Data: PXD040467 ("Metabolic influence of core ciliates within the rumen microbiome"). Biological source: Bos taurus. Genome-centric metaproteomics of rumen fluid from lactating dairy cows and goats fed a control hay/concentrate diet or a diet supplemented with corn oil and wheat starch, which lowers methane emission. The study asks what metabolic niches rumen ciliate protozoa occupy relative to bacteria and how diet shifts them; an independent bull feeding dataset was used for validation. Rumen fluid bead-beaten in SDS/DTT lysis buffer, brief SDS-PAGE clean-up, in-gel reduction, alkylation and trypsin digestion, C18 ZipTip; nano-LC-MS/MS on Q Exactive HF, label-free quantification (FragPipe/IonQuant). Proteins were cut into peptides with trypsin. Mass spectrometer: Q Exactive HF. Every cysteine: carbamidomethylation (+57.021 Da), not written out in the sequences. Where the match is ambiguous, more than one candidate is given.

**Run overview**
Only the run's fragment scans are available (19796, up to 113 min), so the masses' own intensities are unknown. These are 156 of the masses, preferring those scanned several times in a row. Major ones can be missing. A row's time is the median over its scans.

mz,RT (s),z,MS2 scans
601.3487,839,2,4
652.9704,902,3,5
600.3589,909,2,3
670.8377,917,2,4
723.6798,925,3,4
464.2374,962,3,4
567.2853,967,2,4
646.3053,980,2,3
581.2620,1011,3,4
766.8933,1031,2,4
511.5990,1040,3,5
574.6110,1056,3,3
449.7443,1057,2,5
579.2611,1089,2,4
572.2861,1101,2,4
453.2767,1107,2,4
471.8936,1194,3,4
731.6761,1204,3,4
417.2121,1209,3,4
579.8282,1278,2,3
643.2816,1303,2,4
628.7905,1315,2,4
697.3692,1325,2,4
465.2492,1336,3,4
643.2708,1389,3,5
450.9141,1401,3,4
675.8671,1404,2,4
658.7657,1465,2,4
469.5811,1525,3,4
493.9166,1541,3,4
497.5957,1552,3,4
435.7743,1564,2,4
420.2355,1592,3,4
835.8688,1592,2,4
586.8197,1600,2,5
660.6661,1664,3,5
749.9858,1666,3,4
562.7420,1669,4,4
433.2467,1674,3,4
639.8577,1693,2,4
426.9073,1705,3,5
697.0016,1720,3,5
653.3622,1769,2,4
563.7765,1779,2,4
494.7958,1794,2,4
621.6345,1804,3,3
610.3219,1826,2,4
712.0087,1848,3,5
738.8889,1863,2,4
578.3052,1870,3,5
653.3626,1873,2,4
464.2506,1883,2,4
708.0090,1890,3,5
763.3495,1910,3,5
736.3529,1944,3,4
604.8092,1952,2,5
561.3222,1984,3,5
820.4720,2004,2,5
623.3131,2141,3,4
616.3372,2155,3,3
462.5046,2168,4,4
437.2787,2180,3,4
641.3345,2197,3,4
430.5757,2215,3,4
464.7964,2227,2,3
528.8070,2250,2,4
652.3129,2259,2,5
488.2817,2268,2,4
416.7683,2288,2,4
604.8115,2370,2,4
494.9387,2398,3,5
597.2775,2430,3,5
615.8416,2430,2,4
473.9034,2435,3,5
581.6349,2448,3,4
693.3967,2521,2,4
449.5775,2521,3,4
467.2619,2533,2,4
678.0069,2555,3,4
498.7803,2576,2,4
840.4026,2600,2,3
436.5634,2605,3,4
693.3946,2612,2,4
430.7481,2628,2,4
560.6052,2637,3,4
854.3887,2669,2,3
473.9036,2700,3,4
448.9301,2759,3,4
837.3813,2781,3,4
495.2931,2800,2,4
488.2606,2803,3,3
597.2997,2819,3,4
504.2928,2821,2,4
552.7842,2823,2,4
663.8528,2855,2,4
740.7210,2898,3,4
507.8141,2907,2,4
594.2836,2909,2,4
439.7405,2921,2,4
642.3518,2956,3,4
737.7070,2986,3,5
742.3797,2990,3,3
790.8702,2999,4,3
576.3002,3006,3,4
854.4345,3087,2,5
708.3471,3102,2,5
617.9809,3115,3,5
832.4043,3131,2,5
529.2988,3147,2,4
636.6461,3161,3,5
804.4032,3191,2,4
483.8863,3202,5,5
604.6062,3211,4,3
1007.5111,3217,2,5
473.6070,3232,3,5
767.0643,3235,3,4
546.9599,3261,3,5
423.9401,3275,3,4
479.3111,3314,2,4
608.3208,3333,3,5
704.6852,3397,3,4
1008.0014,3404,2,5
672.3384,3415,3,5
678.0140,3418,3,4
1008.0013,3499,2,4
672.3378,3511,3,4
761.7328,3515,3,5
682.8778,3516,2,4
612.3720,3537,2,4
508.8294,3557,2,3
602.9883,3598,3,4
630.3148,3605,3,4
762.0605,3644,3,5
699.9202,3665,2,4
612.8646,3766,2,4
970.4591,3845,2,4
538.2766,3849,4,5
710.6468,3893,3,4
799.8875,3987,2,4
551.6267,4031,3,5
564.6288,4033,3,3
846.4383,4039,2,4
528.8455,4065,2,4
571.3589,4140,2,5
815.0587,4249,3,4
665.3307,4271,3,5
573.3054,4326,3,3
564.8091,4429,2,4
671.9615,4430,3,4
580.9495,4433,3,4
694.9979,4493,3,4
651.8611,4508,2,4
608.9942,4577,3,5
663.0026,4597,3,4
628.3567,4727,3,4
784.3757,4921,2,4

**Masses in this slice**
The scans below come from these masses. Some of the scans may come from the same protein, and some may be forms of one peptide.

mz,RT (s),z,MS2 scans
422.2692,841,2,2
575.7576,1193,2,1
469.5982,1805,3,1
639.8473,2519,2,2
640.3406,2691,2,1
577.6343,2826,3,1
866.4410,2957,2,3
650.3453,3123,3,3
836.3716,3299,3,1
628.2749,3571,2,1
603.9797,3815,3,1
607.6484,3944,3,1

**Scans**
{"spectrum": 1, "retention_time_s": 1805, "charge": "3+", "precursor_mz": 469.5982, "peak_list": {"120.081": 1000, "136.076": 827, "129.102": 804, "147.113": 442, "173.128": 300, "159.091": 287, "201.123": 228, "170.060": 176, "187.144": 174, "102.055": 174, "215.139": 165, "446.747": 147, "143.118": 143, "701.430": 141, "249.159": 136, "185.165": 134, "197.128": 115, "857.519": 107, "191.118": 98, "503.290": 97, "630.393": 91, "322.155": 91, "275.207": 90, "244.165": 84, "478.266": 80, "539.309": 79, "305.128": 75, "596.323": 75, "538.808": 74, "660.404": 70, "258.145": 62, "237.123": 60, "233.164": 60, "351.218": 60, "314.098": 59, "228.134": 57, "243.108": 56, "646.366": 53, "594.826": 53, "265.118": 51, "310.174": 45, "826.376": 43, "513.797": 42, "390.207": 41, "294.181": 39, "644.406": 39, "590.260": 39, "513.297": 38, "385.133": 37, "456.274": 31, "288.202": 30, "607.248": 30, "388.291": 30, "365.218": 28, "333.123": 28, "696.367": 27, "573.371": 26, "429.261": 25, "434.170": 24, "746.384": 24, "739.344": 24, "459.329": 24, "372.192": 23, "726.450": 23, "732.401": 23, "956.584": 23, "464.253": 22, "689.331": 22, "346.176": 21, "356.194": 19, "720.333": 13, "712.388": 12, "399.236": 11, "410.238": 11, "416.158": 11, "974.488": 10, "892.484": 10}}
Proposed peptide: WYTVGVAGNAIKK, probability 0.99
Protein: Lipocalin 2 (LCN2, E1B6Z6)
Ions assigned:
ion	m/z
y1-H2O	129.102
imm. Y	136.076
y1	147.113
imm. W	159.091
internal GVA	228.134
internal AGN	243.108
internal TVG	258.145
y2	275.207
a2	322.155
y7++	351.218
internal GNAI	356.194
y3	388.291
y9++	429.261
y4	459.329
y5	573.371
y6	630.393
y7	701.430
y9	857.519
y10	956.584

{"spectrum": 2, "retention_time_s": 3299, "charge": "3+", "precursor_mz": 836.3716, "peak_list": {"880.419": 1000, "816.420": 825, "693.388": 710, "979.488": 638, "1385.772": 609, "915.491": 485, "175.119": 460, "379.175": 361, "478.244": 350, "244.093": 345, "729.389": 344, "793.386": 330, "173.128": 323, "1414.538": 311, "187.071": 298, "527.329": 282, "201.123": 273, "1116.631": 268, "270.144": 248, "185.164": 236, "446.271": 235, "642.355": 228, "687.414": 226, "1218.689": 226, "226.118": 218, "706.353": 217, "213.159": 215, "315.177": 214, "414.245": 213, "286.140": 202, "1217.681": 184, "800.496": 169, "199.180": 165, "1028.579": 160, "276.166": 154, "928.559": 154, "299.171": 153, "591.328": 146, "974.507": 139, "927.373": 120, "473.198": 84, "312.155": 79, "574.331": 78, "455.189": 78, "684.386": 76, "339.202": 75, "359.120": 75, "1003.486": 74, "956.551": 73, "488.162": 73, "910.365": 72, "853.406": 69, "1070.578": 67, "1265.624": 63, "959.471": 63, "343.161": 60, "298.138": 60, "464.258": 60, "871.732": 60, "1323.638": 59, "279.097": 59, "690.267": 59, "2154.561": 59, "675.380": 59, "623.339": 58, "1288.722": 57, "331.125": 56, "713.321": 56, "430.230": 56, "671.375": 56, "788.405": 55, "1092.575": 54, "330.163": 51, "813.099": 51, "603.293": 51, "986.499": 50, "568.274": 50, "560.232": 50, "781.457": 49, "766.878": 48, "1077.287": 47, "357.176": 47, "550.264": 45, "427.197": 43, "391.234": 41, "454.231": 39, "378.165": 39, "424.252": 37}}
Proposed peptide: none found
A peptide near this m/z would explain some peaks: DAVPATSTQILQGITR/2 at m/z 835.96, with y1 175.119, b2 187.071, y2 276.166, b3 286.140, y4 446.271, b5 454.231, y5 574.331, y6 687.414, y7 800.496, y8 928.559, y10 1116.631, y11 1217.681, y12 1288.722, y13 1385.772

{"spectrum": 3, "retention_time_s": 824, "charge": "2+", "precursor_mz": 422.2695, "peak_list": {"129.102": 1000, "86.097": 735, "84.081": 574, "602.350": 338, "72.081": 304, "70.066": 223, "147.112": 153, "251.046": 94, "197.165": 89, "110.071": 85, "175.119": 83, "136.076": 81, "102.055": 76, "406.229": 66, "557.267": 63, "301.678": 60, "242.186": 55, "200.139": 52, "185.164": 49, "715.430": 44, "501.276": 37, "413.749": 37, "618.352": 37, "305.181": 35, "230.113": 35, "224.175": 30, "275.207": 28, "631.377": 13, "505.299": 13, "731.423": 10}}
Proposed peptide: none found

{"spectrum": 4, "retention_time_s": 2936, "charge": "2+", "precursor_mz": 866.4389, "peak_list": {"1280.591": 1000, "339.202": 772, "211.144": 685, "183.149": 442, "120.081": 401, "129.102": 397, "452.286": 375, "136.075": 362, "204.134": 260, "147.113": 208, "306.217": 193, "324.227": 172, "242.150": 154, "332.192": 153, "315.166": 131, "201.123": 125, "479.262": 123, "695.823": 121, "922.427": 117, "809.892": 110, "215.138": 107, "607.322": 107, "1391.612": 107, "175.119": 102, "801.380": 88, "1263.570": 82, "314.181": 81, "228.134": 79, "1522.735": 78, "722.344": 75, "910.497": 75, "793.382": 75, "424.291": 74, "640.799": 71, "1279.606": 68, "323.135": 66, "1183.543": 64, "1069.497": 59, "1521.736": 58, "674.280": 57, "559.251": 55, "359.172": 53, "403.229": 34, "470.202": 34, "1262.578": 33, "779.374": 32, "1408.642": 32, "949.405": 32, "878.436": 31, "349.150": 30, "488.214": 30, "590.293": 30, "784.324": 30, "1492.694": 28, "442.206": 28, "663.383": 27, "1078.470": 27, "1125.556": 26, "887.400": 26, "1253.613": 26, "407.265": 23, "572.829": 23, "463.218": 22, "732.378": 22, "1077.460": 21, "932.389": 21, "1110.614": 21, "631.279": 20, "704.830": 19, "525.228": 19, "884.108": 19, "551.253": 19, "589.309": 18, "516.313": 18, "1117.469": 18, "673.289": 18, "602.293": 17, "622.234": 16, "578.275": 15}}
Proposed peptide: IPLQPNFQ[+0.9840]ADQFQGK, probability 0.99
Protein: Lipocalin 2 (LCN2, E1B6Z6)
Ions assigned:
ion	m/z
imm. F	120.081
y1-H2O	129.102
y1	147.113
a2	183.149
y2	204.134
b2	211.144
internal LQ	242.150
b3-H2O	306.217
y3-H2O	314.181
y3-NH3	315.166
b3	324.227
y3	332.192
internal PLQ	339.202
internal PNF	359.172
a4	424.291
b4	452.286
y4	479.262
internal PNFQ[+0.9840]	488.214
internal PNFQ[+0.9840]A	559.251
y5-NH3	590.293
y5	607.322
y11++	640.799
b6	663.383
internal PNFQ[+0.9840]AD	674.280
y12-H2O++	695.823
y12++	704.830
y6	722.344
y7	793.382
y14-NH3++	801.380
y14++	809.892
y8	922.427
y9	1069.497
b10	1125.556
y10	1183.543
b11	1253.613
y11-H2O	1262.578
y11-NH3	1263.570
y11	1280.591
y12-NH3	1391.612
y12	1408.642
y13	1521.736
y13 13C	1522.735

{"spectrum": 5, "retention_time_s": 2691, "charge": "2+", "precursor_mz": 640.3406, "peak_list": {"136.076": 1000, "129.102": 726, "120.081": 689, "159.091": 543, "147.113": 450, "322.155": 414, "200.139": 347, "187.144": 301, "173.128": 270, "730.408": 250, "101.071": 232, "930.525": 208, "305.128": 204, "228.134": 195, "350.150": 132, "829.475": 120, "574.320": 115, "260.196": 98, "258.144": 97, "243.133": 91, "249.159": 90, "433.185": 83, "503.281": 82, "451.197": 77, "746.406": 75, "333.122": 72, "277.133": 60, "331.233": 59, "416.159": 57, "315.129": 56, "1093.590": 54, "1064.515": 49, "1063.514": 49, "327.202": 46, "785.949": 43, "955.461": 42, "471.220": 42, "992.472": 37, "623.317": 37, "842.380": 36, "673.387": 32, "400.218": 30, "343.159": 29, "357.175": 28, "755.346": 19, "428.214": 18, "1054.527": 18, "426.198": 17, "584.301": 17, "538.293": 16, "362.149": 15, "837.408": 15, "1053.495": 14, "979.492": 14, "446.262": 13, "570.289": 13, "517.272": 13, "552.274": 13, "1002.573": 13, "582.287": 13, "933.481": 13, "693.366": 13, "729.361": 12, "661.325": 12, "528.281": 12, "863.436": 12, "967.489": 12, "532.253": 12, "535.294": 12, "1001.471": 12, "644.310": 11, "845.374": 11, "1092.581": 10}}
Against scan 1, the neutral mass is about 127.11 Da lighter. Recurring here: that scan's y1. Moved by the same mass: scan 1's y5 to 446.262 (y4 here), y6 to 503.281 (y5 here), y7 to 574.320 (y6 here), y9 to 730.408 (y8 here), y10 to 829.475 (y9 here).
Proposed peptide: WYTVGVAGN[+0.9840]AIK, probability 0.99
Protein: Lipocalin 2 (LCN2, E1B6Z6)
Ions assigned:
ion	m/z
y1-H2O	129.102
imm. Y	136.076
y1	147.113
imm. W	159.091
internal GVA	228.134
internal TVG	258.144
y2	260.196
internal AGN[+0.9840]A	315.129
a2	322.155
internal VGVA	327.202
y3	331.233
internal VAGN[+0.9840]	343.159
b2	350.150
internal GN[+0.9840]AI	357.175
b3-H2O	433.185
y4	446.262
b3	451.197
y5	503.281
b4-H2O	532.253
y11-H2O++	538.293
y6	574.320
y7	673.387
y8	730.408
y9	829.475
y10	930.525
y11	1093.590

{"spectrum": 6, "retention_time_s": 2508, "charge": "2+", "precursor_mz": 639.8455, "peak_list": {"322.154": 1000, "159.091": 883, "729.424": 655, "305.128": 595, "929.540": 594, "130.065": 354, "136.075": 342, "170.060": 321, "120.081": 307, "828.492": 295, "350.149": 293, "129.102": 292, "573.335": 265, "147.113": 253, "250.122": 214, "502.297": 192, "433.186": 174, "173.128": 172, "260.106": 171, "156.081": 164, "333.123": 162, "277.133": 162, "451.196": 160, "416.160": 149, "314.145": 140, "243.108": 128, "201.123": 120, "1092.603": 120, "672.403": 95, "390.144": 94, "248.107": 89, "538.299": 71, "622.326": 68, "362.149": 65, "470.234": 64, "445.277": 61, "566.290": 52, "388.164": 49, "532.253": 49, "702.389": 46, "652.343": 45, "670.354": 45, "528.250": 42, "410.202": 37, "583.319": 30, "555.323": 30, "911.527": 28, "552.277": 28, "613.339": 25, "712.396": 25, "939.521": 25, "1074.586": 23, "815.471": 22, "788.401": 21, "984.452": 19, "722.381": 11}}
Against scan 5, this peptide measures about 0.99 Da lighter. Recurring here: that scan's b2, b3 and y1. Shifted by that mass: scan 5's y4 to 445.277, y5 to 502.297, y6 to 573.335, y7 to 672.403, y8 to 729.424.
Proposed peptide: WYTVGVAGNAIK, probability 0.99
Protein: Lipocalin 2 (LCN2, E1B6Z6)
Ions assigned:
ion	m/z
y1-H2O	129.102
imm. Y	136.075
y1	147.113
imm. W	159.091
internal TV-CO	173.128
internal TV	201.123
internal AGN	243.108
internal AGNA	314.145
a2	322.154
b2	350.149
b3-H2O	433.186
y4	445.277
b3	451.196
y5	502.297
b4-H2O	532.253
y6	573.335
y7	672.403
y8-NH3	712.396
y8	729.424
y9	828.492
y10-H2O	911.527
y10	929.540
y11-H2O	1074.586
y11	1092.603

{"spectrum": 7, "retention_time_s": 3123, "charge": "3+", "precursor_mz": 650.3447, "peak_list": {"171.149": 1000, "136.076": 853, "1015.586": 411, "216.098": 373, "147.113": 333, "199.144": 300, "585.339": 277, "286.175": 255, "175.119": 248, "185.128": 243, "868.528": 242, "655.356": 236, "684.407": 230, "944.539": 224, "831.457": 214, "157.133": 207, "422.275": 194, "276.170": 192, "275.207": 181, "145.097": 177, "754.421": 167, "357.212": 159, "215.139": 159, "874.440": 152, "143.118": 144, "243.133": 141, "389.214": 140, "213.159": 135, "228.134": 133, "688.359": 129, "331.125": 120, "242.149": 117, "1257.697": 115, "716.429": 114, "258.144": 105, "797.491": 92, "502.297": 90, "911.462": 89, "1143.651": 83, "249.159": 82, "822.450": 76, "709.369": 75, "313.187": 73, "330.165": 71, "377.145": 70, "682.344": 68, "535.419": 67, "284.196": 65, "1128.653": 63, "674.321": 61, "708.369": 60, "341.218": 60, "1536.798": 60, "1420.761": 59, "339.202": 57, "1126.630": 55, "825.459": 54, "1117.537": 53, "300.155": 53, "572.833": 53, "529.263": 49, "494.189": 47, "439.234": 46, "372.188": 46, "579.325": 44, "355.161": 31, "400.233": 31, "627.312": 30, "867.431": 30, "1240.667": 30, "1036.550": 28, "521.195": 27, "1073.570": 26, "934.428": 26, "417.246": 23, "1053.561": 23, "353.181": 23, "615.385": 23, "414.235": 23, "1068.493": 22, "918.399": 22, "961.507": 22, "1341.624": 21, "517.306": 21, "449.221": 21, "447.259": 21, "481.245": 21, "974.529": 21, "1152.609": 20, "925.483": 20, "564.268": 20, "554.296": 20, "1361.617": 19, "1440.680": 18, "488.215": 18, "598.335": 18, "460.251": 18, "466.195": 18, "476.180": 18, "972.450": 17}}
Proposed peptide: VVNTDYNQFAIVYFKK, probability 0.99
Protein: Lipocalin 2 (LCN2, E1B6Z6)
Ions assigned:
ion	m/z
imm. Y	136.076
y1	147.113
internal AI-CO	157.133
a2	171.149
internal AI	185.128
b2	199.144
internal IV	213.159
internal NT	216.098
y2	275.207
internal FK	276.170
internal AIV	284.196
b3	313.187
internal NTD	331.125
b4	414.235
y3	422.275
internal YFK	439.234
internal AIVY	447.259
internal NTDY	494.189
internal DYNQ	521.195
b5	529.263
y4	585.339
y5	684.407
y6	797.491
y14-NH3++	867.431
y7	868.528
y15++	925.483
b8	934.428
y9-NH3	1126.630
y9	1143.651
y10-NH3	1240.667
y10	1257.697
y11	1420.761

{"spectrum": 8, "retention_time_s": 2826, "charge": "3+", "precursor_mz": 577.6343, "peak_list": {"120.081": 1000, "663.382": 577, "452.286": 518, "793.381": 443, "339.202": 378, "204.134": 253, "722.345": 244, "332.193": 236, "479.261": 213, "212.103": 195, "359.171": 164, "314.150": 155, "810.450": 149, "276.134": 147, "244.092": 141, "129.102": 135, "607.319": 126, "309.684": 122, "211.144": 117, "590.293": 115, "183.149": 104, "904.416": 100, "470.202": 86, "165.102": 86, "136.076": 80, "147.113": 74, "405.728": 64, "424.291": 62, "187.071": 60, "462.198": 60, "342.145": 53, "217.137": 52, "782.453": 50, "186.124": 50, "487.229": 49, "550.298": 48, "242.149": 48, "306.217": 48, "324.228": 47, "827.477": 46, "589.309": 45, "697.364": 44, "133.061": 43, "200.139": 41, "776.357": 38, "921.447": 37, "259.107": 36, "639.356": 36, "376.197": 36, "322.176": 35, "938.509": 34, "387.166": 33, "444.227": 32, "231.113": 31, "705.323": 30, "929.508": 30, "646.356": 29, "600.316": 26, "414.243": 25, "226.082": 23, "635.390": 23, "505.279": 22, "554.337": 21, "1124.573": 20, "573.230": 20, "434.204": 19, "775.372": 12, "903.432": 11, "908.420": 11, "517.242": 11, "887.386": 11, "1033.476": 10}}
Against scan 4, this peptide measures about 0.98 Da lighter. Recurring here: scan 4's b6, y1, y2, y3, y4, y5, y6 and y7. Shifted by that mass: scan 4's b10 to 1124.573, y8 to 921.447.
Proposed peptide: IPLQPNFQADQFQGK, probability 0.98
Protein: Lipocalin 2 (LCN2, E1B6Z6)
Ions assigned:
ion	m/z
imm. F	120.081
y1-H2O	129.102
y1	147.113
a2	183.149
y2-H2O	186.124
internal AD	187.071
y2	204.134
b2	211.144
internal PN	212.103
internal LQ	242.149
internal DQ	244.092
internal FQ	276.134
b3-H2O	306.217
b3	324.228
y3	332.193
internal PLQ	339.202
internal PNF	359.171
a4	424.291
b4	452.286
internal FQAD	462.198
y4	479.261
internal QPNF	487.229
internal PLQPN	550.298
y5-NH3	590.293
y5	607.319
a6	635.390
b6-NH3	646.356
b6	663.382
internal PLQPNF	697.364
y6-NH3	705.323
y6	722.345
y7-H2O	775.372
y7-NH3	776.357
a7	782.453
y7	793.381
b7	810.450
y8-H2O	903.432
y8-NH3	904.416
y8	921.447
b8	938.509
b10	1124.573

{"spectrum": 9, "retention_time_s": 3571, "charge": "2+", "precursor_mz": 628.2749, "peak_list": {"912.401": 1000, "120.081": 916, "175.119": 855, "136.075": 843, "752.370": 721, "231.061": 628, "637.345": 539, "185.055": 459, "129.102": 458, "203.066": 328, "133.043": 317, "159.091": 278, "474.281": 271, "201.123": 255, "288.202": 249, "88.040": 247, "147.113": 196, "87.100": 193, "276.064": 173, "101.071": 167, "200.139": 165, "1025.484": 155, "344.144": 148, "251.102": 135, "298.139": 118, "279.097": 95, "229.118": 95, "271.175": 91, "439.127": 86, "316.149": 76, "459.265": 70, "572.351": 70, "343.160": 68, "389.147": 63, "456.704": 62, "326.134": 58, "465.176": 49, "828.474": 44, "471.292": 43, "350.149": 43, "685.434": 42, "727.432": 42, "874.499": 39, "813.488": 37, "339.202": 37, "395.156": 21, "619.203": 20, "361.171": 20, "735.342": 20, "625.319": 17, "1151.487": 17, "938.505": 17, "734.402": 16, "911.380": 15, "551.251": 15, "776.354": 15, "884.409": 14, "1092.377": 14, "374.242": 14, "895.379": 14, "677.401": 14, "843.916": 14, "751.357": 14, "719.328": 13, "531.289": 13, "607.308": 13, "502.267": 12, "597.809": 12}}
Proposed peptide: DDLCDYWIR, probability 0.99
Protein: Lipocalin 2 (LCN2, E1B6Z6)
Ions assigned:
ion	m/z
a1	88.040
imm. C(cam)	133.043
imm. Y	136.075
imm. W	159.091
y1	175.119
internal DL-CO	201.123
a2	203.066
internal DL	229.118
b2	231.061
internal DY-CO	251.102
y2-NH3	271.175
internal CD	276.064
internal DY	279.097
y2	288.202
a3	316.149
b3-H2O	326.134
b3	344.144
internal YW	350.149
internal DLC	389.147
internal CDY	439.127
y6++	456.704
internal DYW	465.176
y3	474.281
b5	619.203
y4	637.345
y5-NH3	735.342
y5	752.370
y6-NH3	895.379
y6	912.401
y7	1025.484

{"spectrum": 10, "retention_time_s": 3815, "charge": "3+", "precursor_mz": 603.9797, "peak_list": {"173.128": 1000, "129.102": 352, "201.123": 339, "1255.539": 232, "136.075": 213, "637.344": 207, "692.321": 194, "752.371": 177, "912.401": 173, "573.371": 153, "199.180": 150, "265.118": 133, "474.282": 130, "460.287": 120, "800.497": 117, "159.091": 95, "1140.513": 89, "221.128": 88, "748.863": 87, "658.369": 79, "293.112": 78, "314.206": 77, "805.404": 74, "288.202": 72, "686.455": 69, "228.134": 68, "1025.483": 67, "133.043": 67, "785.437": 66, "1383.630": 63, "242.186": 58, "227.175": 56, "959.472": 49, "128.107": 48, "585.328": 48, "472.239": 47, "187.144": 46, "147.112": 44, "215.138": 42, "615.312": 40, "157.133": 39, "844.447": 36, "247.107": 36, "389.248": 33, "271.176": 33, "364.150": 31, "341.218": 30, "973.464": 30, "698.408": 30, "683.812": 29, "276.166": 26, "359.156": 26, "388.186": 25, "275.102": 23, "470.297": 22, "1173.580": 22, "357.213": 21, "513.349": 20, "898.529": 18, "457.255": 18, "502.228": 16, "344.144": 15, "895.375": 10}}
Compared with scan 9, the neutral mass is about 554.38 Da heavier. Shared peaks include scan 9's y2, y3, y4, y5, y6 and y7. Moved by the same mass: that scan's b2 to 785.437 (b7 here), b3 to 898.529 (b8 here), b5 to 1173.580 (b10 here).
Proposed peptide: SILLKDDLCDYWIR, probability 0.99
Protein: Lipocalin 2 (LCN2, E1B6Z6)
Ions assigned:
ion	m/z
imm. C(cam)	133.043
imm. Y	136.075
imm. W	159.091
a2	173.128
internal IL-CO	199.180
b2	201.123
internal IL	227.175
internal LK	242.186
y2-NH3	271.176
y2	288.202
b3	314.206
internal DDL	344.144
internal LKD	357.213
internal KDD	359.156
y3-NH3	457.255
internal LLKD	470.297
internal LKDD	472.239
y3	474.282
y4	637.344
y10-NH3++	683.812
y10++	692.321
y11++	748.863
y5	752.371
b7	785.437
y12++	805.404
y6-NH3	895.375
b8	898.529
y6	912.401
y7	1025.483
y8	1140.513
b10	1173.580
y9	1255.539
y10	1383.630

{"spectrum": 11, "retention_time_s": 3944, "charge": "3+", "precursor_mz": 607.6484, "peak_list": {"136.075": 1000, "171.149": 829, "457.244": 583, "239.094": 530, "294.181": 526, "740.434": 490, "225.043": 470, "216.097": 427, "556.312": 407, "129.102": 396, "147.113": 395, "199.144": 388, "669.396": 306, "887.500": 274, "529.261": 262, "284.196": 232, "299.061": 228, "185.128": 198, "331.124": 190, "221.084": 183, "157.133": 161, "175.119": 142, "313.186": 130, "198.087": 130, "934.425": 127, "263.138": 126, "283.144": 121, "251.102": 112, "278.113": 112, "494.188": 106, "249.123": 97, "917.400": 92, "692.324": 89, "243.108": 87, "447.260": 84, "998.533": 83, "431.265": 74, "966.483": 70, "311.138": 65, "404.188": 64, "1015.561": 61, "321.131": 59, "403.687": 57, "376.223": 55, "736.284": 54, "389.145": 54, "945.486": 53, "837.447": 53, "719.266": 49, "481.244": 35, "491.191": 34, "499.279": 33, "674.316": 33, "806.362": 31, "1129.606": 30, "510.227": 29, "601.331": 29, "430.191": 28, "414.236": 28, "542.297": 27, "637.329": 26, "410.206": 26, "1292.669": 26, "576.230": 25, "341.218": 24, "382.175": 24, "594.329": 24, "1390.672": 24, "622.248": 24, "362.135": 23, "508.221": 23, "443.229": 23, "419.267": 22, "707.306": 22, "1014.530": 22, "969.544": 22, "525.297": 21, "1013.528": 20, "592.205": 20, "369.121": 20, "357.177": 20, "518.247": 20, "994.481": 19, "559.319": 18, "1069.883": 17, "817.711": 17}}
Relative to scan 7, this peptide measures about 128.09 Da lighter. The peaks in common include that scan's b2, b3, b4, b5, b8 and y1. Moved by the same mass: that scan's y3 to 294.181 (y2 here), y4 to 457.244 (y3 here), y5 to 556.312 (y4 here), y6 to 669.396 (y5 here), y7 to 740.434 (y6 here).
Proposed peptide: VVNTDYNQFAIVYFK, probability 0.99
Protein: Lipocalin 2 (LCN2, E1B6Z6)
Ions assigned:
ion	m/z
y1-H2O	129.102
imm. Y	136.075
y1	147.113
internal AI-CO	157.133
a2	171.149
internal AI	185.128
internal NT-H2O	198.087
b2	199.144
internal NT	216.097
internal NQ	243.108
internal VY	263.138
internal YN	278.113
internal YF-CO	283.144
internal AIV	284.196
y2	294.181
internal YF	311.138
b3	313.186
internal NTD	331.124
internal IVY	376.223
internal VYF	410.206
b4	414.236
internal VNTD	430.191
internal FAIV	431.265
internal AIVY	447.260
y3	457.244
internal NTDY	494.188
b5	529.261
y4	556.312
y5	669.396
b6-H2O	674.316
b6	692.324
y6	740.434
b7	806.362
y7	887.500
b8-NH3	917.400
b8	934.425
y8-NH3	998.533
y8	1015.561
y9	1129.606
y10	1292.669
y11-NH3	1390.672

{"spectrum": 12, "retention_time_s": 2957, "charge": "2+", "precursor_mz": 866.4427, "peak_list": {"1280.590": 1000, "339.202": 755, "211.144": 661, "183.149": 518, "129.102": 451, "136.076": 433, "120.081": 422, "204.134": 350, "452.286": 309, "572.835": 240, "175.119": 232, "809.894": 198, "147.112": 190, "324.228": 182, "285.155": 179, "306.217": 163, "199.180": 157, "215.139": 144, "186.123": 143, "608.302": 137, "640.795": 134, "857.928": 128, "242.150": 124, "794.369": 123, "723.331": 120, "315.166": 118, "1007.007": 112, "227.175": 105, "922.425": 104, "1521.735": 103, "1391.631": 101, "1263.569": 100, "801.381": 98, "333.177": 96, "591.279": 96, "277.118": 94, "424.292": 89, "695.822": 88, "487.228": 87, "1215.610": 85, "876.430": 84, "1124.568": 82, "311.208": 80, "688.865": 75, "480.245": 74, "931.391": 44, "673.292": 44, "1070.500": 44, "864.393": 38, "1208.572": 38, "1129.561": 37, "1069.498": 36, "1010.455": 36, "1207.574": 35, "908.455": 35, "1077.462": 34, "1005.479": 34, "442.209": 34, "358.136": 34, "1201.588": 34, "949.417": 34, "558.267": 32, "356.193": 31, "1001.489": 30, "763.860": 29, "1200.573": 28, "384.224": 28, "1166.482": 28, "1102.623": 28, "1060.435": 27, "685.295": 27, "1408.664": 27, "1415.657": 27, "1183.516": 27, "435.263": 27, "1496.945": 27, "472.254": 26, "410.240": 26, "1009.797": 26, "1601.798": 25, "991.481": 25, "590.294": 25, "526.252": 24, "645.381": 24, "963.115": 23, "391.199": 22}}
The same precursor as scan 4 and at about the same time. A modification may sit on another residue here, which would move the fragments between the two sites. Recurring here: that scan's y1, y2, y8, y9, y11, y11++, y13 and y14++.
Proposed peptide: IPLQPNFQADQFQ[+0.9840]GK, probability 0.99
Protein: Lipocalin 2 (LCN2, E1B6Z6)
Ions assigned:
ion	m/z
imm. F	120.081
y1-H2O	129.102
y1	147.112
a2	183.149
y2-H2O	186.123
y2	204.134
b2	211.144
internal LQ	242.150
internal FQ[+0.9840]	277.118
b3-H2O	306.217
y3-H2O	315.166
b3	324.228
y3	333.177
internal PLQ	339.202
a4	424.292
b4-NH3	435.263
b4	452.286
y4	480.245
internal QPNF	487.228
internal PNFQA	558.267
y5-NH3	591.279
y5	608.302
y11++	640.795
internal PNFQAD	673.292
y12-H2O++	695.822
y6	723.331
y7	794.369
y14-NH3++	801.381
y14++	809.894
p-NH3++	857.928
y8	922.425
y9	1069.498
y9 13C	1070.500
b10	1124.568
y11-NH3	1263.569
y11	1280.590
y12-NH3	1391.631
y13	1521.735

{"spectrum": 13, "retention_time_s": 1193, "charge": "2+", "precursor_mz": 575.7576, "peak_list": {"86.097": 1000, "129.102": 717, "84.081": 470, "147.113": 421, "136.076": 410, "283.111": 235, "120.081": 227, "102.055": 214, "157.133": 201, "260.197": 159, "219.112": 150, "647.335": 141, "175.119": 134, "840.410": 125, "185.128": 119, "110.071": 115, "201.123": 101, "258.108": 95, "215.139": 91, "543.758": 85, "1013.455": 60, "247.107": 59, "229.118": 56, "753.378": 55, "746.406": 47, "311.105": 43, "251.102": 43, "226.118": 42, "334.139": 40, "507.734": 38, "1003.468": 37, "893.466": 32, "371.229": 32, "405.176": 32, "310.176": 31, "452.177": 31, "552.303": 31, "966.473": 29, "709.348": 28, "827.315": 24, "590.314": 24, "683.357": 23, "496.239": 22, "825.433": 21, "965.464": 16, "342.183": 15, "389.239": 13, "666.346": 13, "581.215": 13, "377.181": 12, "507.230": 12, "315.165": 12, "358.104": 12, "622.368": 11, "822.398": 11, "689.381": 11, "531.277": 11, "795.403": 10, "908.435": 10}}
Proposed peptide: M[+15.9949]YSSNYELK, probability 0.99
Protein: Lipocalin 2 (LCN2, E1B6Z6)
Ions assigned:
ion	m/z
imm. K-NH3	84.081
imm. L/I	86.097
imm. E	102.055
y1-H2O	129.102
imm. Y	136.076
y1	147.113
b2-CH4SO	247.107
internal YS	251.102
y2	260.197
a2	283.111
b2	311.105
b3-CH4SO	334.139
y3-H2O	371.229
y3	389.239
internal YSSN	452.177
p-CH4SO++	543.758
y4	552.303
y5	666.346
y6	753.378
y7-H2O	822.398
b7-CH4SO	827.315
y7	840.410
y8	1003.468

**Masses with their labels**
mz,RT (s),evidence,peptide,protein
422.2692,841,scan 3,unlabelled,-
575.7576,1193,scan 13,M[+15.9949]YSSNYELK,LCN2
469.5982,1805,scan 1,WYTVGVAGNAIKK,LCN2
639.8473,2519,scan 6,WYTVGVAGNAIK,LCN2
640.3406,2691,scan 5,WYTVGVAGN[+0.9840]AIK,LCN2
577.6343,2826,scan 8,IPLQPNFQADQFQGK,LCN2
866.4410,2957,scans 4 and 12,IPLQPNFQADQFQ[+0.9840]GK,LCN2
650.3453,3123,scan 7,VVNTDYNQFAIVYFKK,LCN2
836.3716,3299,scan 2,unlabelled,-
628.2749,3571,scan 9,DDLCDYWIR,LCN2
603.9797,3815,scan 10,SILLKDDLCDYWIR,LCN2
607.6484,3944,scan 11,VVNTDYNQFAIVYFK,LCN2

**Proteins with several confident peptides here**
- Scans 1, 4, 5, 6, 7, 8, 9, 10, 11, 12 and 13: 8 peptides of Lipocalin 2 (LCN2, E1B6Z6). These scans cover residues 53-80, 88-96, 105-118 and 147-162 of its 216 residues.